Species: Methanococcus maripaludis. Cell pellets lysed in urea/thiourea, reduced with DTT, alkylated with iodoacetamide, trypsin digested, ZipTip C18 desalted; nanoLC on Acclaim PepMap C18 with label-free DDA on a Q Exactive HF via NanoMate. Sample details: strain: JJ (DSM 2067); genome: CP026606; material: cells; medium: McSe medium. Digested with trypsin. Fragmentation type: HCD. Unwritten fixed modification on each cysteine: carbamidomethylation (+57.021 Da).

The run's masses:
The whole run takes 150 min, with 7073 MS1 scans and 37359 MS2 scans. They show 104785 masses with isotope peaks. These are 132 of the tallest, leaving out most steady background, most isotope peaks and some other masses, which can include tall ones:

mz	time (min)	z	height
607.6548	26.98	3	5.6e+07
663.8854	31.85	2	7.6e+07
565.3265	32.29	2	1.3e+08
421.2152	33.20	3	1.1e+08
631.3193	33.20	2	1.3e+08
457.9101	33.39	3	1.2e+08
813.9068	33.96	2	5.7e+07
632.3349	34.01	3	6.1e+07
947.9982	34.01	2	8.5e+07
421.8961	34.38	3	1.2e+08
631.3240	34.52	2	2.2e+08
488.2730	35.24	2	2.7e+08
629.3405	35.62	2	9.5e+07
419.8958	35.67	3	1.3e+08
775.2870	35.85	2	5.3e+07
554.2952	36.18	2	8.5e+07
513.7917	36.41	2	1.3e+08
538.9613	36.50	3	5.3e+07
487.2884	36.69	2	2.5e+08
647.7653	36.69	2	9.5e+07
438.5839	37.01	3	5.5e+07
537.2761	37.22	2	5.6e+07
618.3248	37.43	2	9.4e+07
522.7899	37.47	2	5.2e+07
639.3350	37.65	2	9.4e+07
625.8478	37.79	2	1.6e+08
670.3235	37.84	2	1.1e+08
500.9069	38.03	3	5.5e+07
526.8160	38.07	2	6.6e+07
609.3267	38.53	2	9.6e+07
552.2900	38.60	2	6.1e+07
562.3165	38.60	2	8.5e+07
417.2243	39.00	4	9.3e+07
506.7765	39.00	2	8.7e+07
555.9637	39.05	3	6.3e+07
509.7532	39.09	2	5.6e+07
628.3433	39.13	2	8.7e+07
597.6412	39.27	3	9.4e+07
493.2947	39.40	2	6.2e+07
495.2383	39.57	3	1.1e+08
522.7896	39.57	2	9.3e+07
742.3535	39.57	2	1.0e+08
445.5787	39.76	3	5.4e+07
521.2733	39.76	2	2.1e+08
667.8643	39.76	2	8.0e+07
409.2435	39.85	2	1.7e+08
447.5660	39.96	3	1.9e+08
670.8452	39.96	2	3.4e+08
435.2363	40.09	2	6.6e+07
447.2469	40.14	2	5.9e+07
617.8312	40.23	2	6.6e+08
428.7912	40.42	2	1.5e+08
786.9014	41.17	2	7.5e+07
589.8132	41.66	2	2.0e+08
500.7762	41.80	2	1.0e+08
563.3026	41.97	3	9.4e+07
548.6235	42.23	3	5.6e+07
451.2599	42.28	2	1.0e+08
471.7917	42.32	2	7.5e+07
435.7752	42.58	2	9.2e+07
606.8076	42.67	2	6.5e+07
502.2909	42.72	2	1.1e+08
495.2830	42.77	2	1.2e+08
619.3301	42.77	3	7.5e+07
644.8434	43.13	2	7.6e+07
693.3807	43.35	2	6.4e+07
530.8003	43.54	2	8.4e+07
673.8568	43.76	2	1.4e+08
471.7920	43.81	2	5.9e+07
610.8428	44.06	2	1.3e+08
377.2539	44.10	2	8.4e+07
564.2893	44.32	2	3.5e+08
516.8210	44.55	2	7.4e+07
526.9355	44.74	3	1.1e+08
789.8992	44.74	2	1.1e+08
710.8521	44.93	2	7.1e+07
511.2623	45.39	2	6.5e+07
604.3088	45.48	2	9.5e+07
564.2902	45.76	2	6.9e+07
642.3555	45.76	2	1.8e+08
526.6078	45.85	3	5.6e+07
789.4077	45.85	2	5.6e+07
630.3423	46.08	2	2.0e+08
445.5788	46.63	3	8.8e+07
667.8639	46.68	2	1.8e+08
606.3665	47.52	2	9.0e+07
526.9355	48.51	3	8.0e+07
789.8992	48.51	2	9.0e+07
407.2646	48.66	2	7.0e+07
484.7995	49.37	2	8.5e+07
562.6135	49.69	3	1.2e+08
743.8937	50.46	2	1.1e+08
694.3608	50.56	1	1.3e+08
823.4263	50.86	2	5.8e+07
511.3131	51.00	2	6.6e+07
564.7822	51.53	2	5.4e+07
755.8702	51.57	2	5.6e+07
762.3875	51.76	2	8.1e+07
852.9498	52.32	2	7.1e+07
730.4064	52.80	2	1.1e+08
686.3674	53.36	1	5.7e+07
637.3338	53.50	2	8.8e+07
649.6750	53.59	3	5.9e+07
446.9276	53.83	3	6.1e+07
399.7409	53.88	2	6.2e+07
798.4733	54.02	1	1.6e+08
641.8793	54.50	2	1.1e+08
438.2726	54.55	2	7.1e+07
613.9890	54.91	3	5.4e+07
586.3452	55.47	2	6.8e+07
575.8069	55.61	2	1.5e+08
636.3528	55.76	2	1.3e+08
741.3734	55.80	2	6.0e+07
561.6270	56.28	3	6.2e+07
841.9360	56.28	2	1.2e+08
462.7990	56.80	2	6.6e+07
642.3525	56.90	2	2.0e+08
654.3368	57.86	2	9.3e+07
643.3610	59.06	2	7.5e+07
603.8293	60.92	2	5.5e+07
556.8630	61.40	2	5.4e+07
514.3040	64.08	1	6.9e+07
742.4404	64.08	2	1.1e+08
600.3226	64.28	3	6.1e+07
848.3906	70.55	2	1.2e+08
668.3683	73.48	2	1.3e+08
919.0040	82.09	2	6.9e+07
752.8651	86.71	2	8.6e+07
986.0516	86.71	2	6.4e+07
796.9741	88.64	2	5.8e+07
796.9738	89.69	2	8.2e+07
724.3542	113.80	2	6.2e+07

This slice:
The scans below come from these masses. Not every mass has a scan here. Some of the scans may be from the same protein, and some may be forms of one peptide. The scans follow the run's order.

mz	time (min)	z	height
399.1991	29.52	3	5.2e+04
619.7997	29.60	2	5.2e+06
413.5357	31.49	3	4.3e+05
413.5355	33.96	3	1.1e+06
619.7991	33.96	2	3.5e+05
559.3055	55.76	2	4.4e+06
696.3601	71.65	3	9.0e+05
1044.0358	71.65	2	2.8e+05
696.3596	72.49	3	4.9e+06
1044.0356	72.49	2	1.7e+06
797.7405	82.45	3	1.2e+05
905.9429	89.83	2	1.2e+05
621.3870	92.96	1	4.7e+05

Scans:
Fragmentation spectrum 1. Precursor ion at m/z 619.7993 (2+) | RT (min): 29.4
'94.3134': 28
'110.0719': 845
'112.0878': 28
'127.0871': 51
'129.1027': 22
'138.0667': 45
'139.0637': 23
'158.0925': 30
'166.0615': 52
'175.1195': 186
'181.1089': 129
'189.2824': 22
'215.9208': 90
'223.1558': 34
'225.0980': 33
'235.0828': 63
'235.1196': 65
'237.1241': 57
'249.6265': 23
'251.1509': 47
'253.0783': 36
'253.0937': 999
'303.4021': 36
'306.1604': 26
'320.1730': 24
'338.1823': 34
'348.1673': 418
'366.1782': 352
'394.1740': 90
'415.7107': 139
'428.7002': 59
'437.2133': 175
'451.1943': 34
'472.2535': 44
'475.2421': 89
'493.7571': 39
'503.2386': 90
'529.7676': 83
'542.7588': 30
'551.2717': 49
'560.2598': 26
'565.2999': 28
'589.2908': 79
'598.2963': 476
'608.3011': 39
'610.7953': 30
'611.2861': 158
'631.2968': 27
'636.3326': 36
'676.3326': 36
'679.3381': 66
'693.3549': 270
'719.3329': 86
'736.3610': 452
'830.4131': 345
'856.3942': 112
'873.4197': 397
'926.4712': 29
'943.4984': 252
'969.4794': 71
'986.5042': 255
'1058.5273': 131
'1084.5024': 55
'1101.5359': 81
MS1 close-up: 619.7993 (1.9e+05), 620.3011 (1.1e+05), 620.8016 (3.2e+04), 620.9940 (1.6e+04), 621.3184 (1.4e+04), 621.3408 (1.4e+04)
Putative peptide: HDIHGAMK(+43.01)MR, 80%
From: Small ribosomal subunit protein eS6 (rps6e, Q6LXY7), if the peptide is right
Identified fragments: {"110.0719": "immonium H", "112.0878": "immonium R-NH3", "158.0925": "y1-NH3", "175.1195": "y1", "223.1558": "IH-CO internal", "225.0980": "a2", "235.0828": "b2-H2O", "251.1509": "IH internal", "253.0937": "b2", "306.1604": "y2", "338.1823": "a3", "348.1673": "b3-H2O", "366.1782": "b3", "428.7002": "y7-NH3(2+)", "437.2133": "y7(2+)", "475.2421": "a4", "493.7571": "y8(2+)", "503.2386": "b4", "542.7588": "y9-NH3(2+)", "551.2717": "y9(2+)", "560.2598": "b5", "608.3011": "y4", "610.7953": "parent-H2O(2+)", "611.2861": "parent-NH3(2+)", "631.2968": "b6", "679.3381": "y5", "719.3329": "y6-NH3", "736.3610": "y6", "856.3942": "y7-NH3", "873.4197": "y7", "969.4794": "y8-NH3", "986.5042": "y8", "1084.5024": "y9-NH3", "1101.5359": "y9"}

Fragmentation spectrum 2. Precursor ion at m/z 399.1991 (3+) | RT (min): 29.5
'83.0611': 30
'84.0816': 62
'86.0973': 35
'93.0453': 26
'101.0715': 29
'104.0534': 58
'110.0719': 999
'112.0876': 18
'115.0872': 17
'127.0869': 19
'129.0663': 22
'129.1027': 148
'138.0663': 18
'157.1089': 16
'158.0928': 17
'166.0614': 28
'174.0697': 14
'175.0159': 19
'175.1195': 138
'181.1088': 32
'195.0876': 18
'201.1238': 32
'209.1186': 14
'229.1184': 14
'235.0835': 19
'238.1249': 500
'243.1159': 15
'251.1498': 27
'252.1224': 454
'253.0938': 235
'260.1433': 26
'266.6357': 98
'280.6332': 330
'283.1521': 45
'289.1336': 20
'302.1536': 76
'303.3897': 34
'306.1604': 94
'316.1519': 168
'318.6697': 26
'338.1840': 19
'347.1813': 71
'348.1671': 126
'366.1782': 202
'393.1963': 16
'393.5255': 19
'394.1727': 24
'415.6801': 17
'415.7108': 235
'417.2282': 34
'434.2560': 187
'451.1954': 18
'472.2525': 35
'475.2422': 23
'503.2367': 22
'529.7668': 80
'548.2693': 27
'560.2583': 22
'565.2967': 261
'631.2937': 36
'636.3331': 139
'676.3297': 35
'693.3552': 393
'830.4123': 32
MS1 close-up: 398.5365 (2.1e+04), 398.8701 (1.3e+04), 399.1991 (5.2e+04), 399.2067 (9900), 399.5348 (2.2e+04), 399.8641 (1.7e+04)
Putative peptide: HDIHGAMKMR, 99%
From: Small ribosomal subunit protein eS6 (rps6e, Q6LXY7)
Identified fragments: {"84.0816": "immonium K-NH3", "86.0973": "immonium L/I", "101.0715": "GA-CO internal", "104.0534": "immonium M", "110.0719": "immonium H", "112.0876": "immonium R-NH3", "129.0663": "GA internal", "157.1089": "y1-H2O", "158.0928": "y1-NH3", "175.1195": "y1", "195.0876": "HG internal", "201.1238": "DI-CO internal", "209.1186": "y3-NH3(2+)", "229.1184": "DI internal", "235.0835": "b2-H2O", "243.1159": "b4-H2O(2+)", "251.1498": "IH internal", "252.1224": "b4(2+)", "253.0938": "b2", "260.1433": "MK internal", "280.6332": "b5(2+)", "283.1521": "y4(2+)", "289.1336": "y2-NH3", "306.1604": "y2", "316.1519": "b6(2+)", "318.6697": "y5(2+)", "338.1840": "a3", "347.1813": "y6(2+)", "348.1671": "b3-H2O", "366.1782": "b3", "393.1963": "parent-H2O(3+)", "393.5255": "parent-NH3(3+)", "415.7108": "y7(2+)", "417.2282": "y3-NH3", "434.2560": "y3", "472.2525": "y8(2+)", "475.2422": "a4", "503.2367": "b4", "529.7668": "y9(2+)", "548.2693": "y4-NH3", "560.2583": "b5", "565.2967": "y4", "631.2937": "b6", "636.3331": "y5", "676.3297": "y6-NH3", "693.3552": "y6", "830.4123": "y7"}

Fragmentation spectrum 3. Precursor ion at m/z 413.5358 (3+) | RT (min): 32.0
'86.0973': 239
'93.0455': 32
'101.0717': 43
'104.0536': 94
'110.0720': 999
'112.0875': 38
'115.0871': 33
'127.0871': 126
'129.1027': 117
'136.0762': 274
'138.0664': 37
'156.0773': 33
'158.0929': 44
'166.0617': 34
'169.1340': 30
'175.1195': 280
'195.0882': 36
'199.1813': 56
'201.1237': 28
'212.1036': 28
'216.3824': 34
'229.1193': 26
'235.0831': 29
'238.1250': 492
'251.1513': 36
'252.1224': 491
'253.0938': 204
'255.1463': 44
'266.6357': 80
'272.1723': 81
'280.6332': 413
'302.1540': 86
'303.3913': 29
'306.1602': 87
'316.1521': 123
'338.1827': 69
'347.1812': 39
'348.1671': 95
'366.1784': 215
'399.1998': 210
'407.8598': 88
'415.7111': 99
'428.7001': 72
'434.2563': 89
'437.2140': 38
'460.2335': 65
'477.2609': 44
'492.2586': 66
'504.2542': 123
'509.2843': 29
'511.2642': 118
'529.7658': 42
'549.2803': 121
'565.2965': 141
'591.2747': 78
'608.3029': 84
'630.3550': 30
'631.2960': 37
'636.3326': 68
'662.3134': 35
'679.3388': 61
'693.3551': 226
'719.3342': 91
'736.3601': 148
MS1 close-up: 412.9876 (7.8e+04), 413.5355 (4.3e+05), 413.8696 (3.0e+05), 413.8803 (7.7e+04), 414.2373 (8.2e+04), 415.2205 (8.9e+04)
Relative to scan 2, the neutral mass is about 43.01 Da heavier. The peaks in common include scan 2's b2, b3, b4(2+), b5(2+), b6, b6(2+), y1 and y2. Moved by the same mass, divided by the ion's charge: scan 2's y3 to 477.2609, y4 to 608.3029, y5 to 679.3388, y6 to 736.3601, y7(2+) to 437.2140.
Putative peptide: HDIHGAMK(+43.01)MR, 90%
From: Small ribosomal subunit protein eS6 (rps6e, Q6LXY7)
Identified fragments: {"86.0973": "immonium L/I", "104.0536": "immonium M", "110.0720": "immonium H", "112.0875": "immonium R-NH3", "158.0929": "y1-NH3", "175.1195": "y1", "195.0882": "HG internal", "201.1237": "DI-CO internal", "229.1193": "DI internal", "235.0831": "b2-H2O", "251.1513": "IH internal", "252.1224": "b4(2+)", "253.0938": "b2", "280.6332": "b5(2+)", "306.1602": "y2", "316.1521": "b6(2+)", "338.1827": "a3", "348.1671": "b3-H2O", "366.1784": "b3", "407.8598": "parent-NH3(3+)", "428.7001": "y7-NH3(2+)", "437.2140": "y7(2+)", "460.2335": "y3-NH3", "477.2609": "y3", "591.2747": "y4-NH3", "608.3029": "y4", "631.2960": "b6", "662.3134": "y5-NH3", "679.3388": "y5", "719.3342": "y6-NH3", "736.3601": "y6"}

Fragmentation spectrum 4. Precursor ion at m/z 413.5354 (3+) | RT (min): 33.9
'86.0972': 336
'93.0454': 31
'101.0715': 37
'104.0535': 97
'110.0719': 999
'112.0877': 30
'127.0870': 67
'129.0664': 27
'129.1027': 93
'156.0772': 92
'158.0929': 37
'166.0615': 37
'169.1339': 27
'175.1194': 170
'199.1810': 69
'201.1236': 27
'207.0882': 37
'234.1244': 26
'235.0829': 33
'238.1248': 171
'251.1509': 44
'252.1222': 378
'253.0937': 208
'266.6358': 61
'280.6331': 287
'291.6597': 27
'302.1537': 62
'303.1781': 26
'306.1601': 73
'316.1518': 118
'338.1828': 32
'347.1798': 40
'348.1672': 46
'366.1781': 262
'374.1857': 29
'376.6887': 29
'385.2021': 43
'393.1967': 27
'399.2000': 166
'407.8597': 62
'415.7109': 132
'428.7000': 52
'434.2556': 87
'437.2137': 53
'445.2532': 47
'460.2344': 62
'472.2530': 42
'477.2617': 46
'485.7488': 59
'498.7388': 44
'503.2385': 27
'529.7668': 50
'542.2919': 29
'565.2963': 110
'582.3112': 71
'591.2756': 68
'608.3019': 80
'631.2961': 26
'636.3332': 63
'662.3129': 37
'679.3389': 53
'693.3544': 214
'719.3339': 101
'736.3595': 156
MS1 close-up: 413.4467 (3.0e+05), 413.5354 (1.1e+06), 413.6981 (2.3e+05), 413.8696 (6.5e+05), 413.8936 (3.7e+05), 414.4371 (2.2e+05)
Same precursor as scan 3, but 2 min later. The peaks in common include that scan's b6(2+), y1, y2, y3, y4, y5, y6 and y7(2+).
Putative peptide: HDIHGAMK(+43.01)MR, 90%
From: Small ribosomal subunit protein eS6 (rps6e, Q6LXY7)
Identified fragments: {"86.0972": "immonium L/I", "101.0715": "GA-CO internal", "104.0535": "immonium M", "110.0719": "immonium H", "112.0877": "immonium R-NH3", "129.0664": "GA internal", "158.0929": "y1-NH3", "175.1194": "y1", "235.0829": "b2-H2O", "251.1509": "IH internal", "252.1222": "b4(2+)", "253.0937": "b2", "280.6331": "b5(2+)", "306.1601": "y2", "316.1518": "b6(2+)", "338.1828": "a3", "348.1672": "b3-H2O", "366.1781": "b3", "374.1857": "AMK(+43.01) internal", "407.8597": "parent-NH3(3+)", "428.7000": "y7-NH3(2+)", "437.2137": "y7(2+)", "460.2344": "y3-NH3", "477.2617": "y3", "503.2385": "b4", "591.2756": "y4-NH3", "608.3019": "y4", "631.2961": "b6", "662.3129": "y5-NH3", "679.3389": "y5", "719.3339": "y6-NH3", "736.3595": "y6"}

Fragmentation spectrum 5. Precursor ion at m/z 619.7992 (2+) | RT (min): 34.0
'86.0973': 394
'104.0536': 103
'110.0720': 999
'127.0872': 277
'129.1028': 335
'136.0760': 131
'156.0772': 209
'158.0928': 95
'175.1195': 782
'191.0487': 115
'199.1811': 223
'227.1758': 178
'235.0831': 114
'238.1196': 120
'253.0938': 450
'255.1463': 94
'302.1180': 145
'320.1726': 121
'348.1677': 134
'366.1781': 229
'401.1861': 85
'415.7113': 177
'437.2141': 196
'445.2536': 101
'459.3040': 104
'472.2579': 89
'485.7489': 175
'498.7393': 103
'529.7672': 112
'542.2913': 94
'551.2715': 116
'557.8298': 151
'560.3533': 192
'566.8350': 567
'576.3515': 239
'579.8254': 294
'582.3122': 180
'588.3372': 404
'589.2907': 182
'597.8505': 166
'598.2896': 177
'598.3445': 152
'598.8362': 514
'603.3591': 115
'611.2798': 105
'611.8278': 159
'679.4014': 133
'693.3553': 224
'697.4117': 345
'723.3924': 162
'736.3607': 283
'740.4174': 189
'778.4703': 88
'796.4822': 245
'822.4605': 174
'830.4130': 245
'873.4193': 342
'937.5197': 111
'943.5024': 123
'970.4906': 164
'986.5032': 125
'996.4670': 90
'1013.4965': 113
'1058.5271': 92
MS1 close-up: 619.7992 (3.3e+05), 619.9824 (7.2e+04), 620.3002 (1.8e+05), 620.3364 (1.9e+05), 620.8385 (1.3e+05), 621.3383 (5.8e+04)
Same neutral mass as scan 4, in a different charge state and at about the same time. Recurring here: scan 4's b2, b3, y1, y6 and y7(2+).
Putative peptide: HDIHGAMK(+43.01)MR, 80%
From: Small ribosomal subunit protein eS6 (rps6e, Q6LXY7), if the peptide is right
Identified fragments: {"86.0973": "immonium L/I", "104.0536": "immonium M", "110.0720": "immonium H", "158.0928": "y1-NH3", "175.1195": "y1", "235.0831": "b2-H2O", "253.0938": "b2", "348.1677": "b3-H2O", "366.1781": "b3", "437.2141": "y7(2+)", "551.2715": "y9(2+)", "611.2798": "parent-NH3(2+)", "736.3607": "y6", "873.4193": "y7", "986.5032": "y8"}

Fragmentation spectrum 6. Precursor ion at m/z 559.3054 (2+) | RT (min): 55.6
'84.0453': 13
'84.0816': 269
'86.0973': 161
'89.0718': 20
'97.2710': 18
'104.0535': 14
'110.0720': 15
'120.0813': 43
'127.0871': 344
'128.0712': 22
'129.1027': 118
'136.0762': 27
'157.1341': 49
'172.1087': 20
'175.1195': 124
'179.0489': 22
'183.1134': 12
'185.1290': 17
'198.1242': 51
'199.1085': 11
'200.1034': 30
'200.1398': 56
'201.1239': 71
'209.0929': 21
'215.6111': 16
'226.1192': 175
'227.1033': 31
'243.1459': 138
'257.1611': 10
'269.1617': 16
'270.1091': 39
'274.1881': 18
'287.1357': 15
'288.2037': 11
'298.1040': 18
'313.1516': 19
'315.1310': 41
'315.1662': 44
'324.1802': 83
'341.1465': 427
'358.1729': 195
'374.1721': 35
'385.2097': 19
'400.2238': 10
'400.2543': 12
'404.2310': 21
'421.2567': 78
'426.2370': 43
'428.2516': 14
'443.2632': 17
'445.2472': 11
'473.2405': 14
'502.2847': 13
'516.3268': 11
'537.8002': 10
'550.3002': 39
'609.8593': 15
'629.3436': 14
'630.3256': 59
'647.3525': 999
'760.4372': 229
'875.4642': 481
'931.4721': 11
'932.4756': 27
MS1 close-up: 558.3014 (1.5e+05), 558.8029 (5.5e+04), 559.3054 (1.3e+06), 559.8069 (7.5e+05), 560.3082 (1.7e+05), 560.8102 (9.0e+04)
Putative peptide: AK(+43.01)DIPEFVR, 75%; alternatively (+43.01)-AKDIPEFVR, 15%
From: ATP phosphoribosyltransferase (hisG, P60807)
Identified fragments (best match): {"84.0453": "immonium E-H2O", "86.0973": "immonium L/I", "120.0813": "immonium F", "175.1195": "y1", "199.1085": "PE-CO internal", "209.0929": "PE-H2O internal", "226.1192": "b2-NH3", "227.1033": "PE internal", "243.1459": "b2", "257.1611": "y2-NH3", "274.1881": "y2", "287.1357": "K(+43.01)D internal", "324.1802": "y5(2+)", "341.1465": "b3-NH3", "358.1729": "b3", "374.1721": "PEF internal", "404.2310": "y3-NH3", "421.2567": "y3", "473.2405": "PEFV internal", "550.3002": "y4", "629.3436": "y5-H2O", "630.3256": "y5-NH3", "647.3525": "y5", "760.4372": "y6", "875.4642": "y7"}

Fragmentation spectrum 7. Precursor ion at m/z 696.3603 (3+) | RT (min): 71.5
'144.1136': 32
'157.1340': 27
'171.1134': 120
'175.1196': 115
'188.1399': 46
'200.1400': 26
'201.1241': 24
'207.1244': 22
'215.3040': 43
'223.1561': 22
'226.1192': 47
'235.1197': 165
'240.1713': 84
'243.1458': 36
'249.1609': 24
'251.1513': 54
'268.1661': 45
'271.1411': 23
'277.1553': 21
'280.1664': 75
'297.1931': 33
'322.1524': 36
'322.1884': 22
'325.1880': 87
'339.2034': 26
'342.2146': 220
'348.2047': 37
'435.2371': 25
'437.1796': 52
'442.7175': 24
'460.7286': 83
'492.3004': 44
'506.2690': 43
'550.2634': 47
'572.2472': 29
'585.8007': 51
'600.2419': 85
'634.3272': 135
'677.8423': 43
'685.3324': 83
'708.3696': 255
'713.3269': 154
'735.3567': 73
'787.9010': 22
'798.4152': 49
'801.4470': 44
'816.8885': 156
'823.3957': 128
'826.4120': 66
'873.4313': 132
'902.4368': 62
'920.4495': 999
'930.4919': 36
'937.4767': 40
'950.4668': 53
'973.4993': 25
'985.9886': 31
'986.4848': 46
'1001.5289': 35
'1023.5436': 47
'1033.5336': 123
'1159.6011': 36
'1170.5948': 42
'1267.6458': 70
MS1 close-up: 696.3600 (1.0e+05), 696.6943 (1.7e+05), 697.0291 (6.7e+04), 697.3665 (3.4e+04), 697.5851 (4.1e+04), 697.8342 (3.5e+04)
Putative peptide: VAK(+43.01)LYDSPHLPDSEAVFR, 90%
From: DNA repair and recombination protein RadA (radA, P0CW58)
Identified fragments: {"171.1134": "b2", "175.1196": "y1", "207.1244": "PH-CO internal", "223.1561": "HL-CO internal", "235.1197": "PH internal", "243.1458": "AK(+43.01) internal", "249.1609": "LY-CO internal", "251.1513": "HL internal", "277.1553": "LY internal", "322.1524": "SPH internal", "322.1884": "y2", "325.1880": "b3-NH3", "342.2146": "b3", "348.2047": "PHL internal", "435.2371": "SPHL internal", "437.1796": "DSPH internal", "460.7286": "y8(2+)", "585.8007": "y10(2+)", "634.3272": "y11(2+)", "677.8423": "y12(2+)", "708.3696": "y6", "735.3567": "y13(2+)", "816.8885": "y14(2+)", "823.3957": "y7", "873.4313": "y15(2+)", "902.4368": "y8-H2O", "920.4495": "y8", "950.4668": "y16-NH3(2+)", "985.9886": "y17-NH3(2+)", "986.4848": "y17-NH3(2+) iso1", "1033.5336": "y9", "1170.5948": "y10", "1267.6458": "y11"}

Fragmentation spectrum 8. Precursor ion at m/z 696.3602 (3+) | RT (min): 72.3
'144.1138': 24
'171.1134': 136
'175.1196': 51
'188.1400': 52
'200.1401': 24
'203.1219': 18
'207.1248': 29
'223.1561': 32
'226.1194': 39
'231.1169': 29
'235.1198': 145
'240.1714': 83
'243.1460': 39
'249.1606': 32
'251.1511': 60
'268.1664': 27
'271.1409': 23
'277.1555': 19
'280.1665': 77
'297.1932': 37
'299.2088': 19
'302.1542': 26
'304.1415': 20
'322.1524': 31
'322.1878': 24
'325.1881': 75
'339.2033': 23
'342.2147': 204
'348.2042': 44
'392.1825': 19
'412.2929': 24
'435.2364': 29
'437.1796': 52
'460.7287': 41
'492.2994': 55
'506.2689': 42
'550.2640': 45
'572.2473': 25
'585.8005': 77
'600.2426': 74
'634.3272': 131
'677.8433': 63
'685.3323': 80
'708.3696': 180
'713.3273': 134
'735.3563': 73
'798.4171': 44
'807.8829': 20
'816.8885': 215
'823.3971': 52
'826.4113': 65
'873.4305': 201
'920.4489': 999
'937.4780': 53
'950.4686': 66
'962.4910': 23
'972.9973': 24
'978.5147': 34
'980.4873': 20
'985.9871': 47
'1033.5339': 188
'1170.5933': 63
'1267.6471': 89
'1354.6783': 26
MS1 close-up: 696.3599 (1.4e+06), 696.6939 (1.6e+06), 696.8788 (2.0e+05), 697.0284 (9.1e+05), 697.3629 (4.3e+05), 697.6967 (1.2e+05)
The same precursor as scan 7. Recurring here: that scan's y10, y10(2+), y11, y11(2+), y12(2+), y13(2+), y14(2+) and y15(2+).
Putative peptide: VAK(+43.01)LYDSPHLPDSEAVFR, 85%
From: DNA repair and recombination protein RadA (radA, P0CW58)
Identified fragments: {"171.1134": "b2", "175.1196": "y1", "207.1248": "PH-CO internal", "223.1561": "HL-CO internal", "235.1198": "PH internal", "243.1460": "AK(+43.01) internal", "249.1606": "LY-CO internal", "251.1511": "HL internal", "277.1555": "LY internal", "304.1415": "SPH-H2O internal", "322.1524": "SPH internal", "322.1878": "y2", "325.1881": "b3-NH3", "342.2147": "b3", "348.2042": "PHL internal", "392.1825": "LYD internal", "435.2364": "SPHL internal", "437.1796": "DSPH internal", "460.7287": "y8(2+)", "492.2994": "y4", "585.8005": "y10(2+)", "634.3272": "y11(2+)", "677.8433": "y12(2+)", "708.3696": "y6", "735.3563": "y13(2+)", "807.8829": "y14-H2O(2+)", "816.8885": "y14(2+)", "823.3971": "y7", "873.4305": "y15(2+)", "920.4489": "y8", "950.4686": "y16-NH3(2+)", "985.9871": "y17-NH3(2+)", "1033.5339": "y9", "1170.5933": "y10", "1267.6471": "y11", "1354.6783": "y12"}

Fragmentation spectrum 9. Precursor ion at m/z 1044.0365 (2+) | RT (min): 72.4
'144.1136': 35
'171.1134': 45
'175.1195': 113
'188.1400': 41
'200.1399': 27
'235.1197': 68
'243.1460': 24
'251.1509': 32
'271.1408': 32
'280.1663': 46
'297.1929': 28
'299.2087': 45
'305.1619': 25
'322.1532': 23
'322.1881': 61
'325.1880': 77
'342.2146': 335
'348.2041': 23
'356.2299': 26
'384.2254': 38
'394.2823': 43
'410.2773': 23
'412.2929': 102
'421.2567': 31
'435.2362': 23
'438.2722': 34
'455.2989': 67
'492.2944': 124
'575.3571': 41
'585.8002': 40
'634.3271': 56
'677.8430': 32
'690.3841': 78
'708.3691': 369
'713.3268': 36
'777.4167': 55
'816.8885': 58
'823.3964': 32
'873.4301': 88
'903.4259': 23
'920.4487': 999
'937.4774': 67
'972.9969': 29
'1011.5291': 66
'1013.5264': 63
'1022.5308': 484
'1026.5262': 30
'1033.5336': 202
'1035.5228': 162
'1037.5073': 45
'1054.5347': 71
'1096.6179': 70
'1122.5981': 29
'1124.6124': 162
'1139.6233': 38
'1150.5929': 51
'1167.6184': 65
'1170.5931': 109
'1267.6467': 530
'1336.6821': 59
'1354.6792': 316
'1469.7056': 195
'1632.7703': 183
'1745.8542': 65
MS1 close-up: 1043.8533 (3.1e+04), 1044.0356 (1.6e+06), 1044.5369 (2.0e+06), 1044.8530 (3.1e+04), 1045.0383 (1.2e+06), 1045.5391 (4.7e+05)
Same neutral mass as scan 8, at another charge and at about the same time. Recurring here: scan 8's y10, y10(2+), y11, y11(2+), y12, y12(2+), y14(2+) and y15(2+).
Putative peptide: VAK(+43.01)LYDSPHLPDSEAVFR, 70%; alternatively (+43.01)-VAKLYDSPHLPDSEAVFR, 15%
From: DNA repair and recombination protein RadA (radA, P0CW58)
Identified fragments (best match): {"171.1134": "b2", "175.1195": "y1", "235.1197": "PH internal", "243.1460": "AK(+43.01) internal", "251.1509": "HL internal", "305.1619": "y2-NH3", "322.1532": "SPH internal", "322.1881": "y2", "325.1880": "b3-NH3", "342.2146": "b3", "348.2041": "PHL internal", "356.2299": "AK(+43.01)L internal", "421.2567": "y3", "435.2362": "SPHL internal", "438.2722": "b4-NH3", "455.2989": "b4", "492.2944": "y4", "585.8002": "y10(2+)", "634.3271": "y11(2+)", "677.8430": "y12(2+)", "708.3691": "y6", "816.8885": "y14(2+)", "823.3964": "y7", "873.4301": "y15(2+)", "903.4259": "y8-NH3", "920.4487": "y8", "1033.5336": "y9", "1035.5228": "parent-NH3(2+)", "1037.5073": "b9-NH3", "1054.5347": "b9", "1139.6233": "a10", "1150.5929": "b10-NH3", "1167.6184": "b10", "1170.5931": "y10", "1267.6467": "y11", "1354.6792": "y12", "1469.7056": "y13", "1632.7703": "y14", "1745.8542": "y15"}

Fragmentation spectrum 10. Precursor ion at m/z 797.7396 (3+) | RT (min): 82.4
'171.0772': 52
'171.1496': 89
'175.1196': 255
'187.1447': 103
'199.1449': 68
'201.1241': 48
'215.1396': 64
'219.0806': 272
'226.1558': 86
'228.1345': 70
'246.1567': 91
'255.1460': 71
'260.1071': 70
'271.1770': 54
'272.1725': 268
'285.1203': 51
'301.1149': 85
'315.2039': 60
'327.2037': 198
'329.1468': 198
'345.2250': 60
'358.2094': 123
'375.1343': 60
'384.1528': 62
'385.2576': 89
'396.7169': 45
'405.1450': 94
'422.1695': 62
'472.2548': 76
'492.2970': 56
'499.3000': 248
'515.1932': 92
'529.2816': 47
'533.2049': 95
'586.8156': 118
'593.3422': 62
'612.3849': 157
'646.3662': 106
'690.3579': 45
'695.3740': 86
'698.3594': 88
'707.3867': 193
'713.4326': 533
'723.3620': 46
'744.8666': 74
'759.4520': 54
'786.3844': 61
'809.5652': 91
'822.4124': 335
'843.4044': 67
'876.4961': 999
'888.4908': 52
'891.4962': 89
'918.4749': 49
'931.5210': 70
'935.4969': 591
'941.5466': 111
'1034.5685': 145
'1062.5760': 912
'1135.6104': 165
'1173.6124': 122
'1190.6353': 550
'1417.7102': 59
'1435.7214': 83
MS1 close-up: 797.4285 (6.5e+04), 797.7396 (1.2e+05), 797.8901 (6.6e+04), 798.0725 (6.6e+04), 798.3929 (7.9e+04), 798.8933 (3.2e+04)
Putative peptide: VVQMAEGAGIDGQTVLDNTFVAR, 99%
From: DNA repair and recombination protein RadA (radA, P0CW58)
Identified fragments: {"171.1496": "a2", "175.1196": "y1", "199.1449": "b2", "246.1567": "y2", "301.1149": "DGQ internal", "327.2037": "b3", "329.1468": "AEGA internal", "345.2250": "y3", "492.2970": "y4", "529.2816": "b5", "593.3422": "y5", "690.3579": "y6-NH3", "707.3867": "y6", "786.3844": "b8", "822.4124": "y7", "843.4044": "b9", "918.4749": "y8-NH3", "935.4969": "y8", "1034.5685": "y9", "1135.6104": "y10", "1417.7102": "y13-H2O", "1435.7214": "y13"}

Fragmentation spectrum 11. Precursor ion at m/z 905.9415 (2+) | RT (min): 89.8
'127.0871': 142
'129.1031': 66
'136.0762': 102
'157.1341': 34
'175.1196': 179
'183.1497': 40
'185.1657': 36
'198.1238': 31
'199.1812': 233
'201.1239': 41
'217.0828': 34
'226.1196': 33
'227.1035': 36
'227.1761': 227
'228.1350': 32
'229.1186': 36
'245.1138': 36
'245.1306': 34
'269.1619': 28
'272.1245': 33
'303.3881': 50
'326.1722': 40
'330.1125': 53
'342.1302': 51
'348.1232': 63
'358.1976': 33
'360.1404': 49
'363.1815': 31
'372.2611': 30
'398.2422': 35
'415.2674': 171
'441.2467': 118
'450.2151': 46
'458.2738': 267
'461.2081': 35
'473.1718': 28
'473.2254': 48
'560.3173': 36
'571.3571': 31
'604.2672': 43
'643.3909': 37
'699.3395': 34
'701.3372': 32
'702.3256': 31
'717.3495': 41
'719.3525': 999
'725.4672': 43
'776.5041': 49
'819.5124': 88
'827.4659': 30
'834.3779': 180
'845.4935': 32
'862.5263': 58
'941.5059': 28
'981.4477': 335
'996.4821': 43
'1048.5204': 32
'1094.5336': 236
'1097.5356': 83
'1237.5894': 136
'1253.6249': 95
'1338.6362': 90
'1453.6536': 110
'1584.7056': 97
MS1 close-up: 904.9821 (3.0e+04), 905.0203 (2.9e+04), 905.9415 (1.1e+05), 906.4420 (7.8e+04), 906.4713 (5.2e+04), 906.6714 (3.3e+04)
Putative peptide: DGVADVGVTGYDLMLER via the M+1 peak, 60%
From: ATP phosphoribosyltransferase (hisG, P60807), if the peptide is right
Identified fragments: {"136.0762": "immonium Y", "175.1196": "y1", "272.1245": "b3", "996.4821": "y8", "1097.5356": "y9", "1253.6249": "y11"}

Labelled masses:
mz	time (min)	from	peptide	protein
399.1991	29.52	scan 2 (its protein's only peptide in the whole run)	HDIHGAMKMR	rps6e (rests on one peptide)
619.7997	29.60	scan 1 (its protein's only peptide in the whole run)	HDIHGAMK(+43.01)MR (uncertain)	rps6e, if the peptide is right (rests on one peptide)
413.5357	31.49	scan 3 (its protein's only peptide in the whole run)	HDIHGAMK(+43.01)MR	rps6e (rests on one peptide)
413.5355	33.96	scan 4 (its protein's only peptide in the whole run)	HDIHGAMK(+43.01)MR	rps6e (rests on one peptide)
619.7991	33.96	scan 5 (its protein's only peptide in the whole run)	HDIHGAMK(+43.01)MR (uncertain)	rps6e, if the peptide is right (rests on one peptide)
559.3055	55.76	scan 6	AK(+43.01)DIPEFVR (site uncertain)	hisG
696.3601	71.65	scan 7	VAK(+43.01)LYDSPHLPDSEAVFR	radA
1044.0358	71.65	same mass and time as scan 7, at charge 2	VAK(+43.01)LYDSPHLPDSEAVFR	radA
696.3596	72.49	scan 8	VAK(+43.01)LYDSPHLPDSEAVFR	radA
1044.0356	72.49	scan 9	VAK(+43.01)LYDSPHLPDSEAVFR (site uncertain)	radA
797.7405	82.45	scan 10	VVQMAEGAGIDGQTVLDNTFVAR	radA
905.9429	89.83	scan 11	DGVADVGVTGYDLMLER via the M+1 peak (uncertain)	hisG, if the peptide is right
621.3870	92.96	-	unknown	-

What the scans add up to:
- Scans 7, 8, 9 and 10: 2 peptides of DNA repair and recombination protein RadA (radA, P0CW58). These scans cover residues 159-181 and 297-314 of its 322 residues.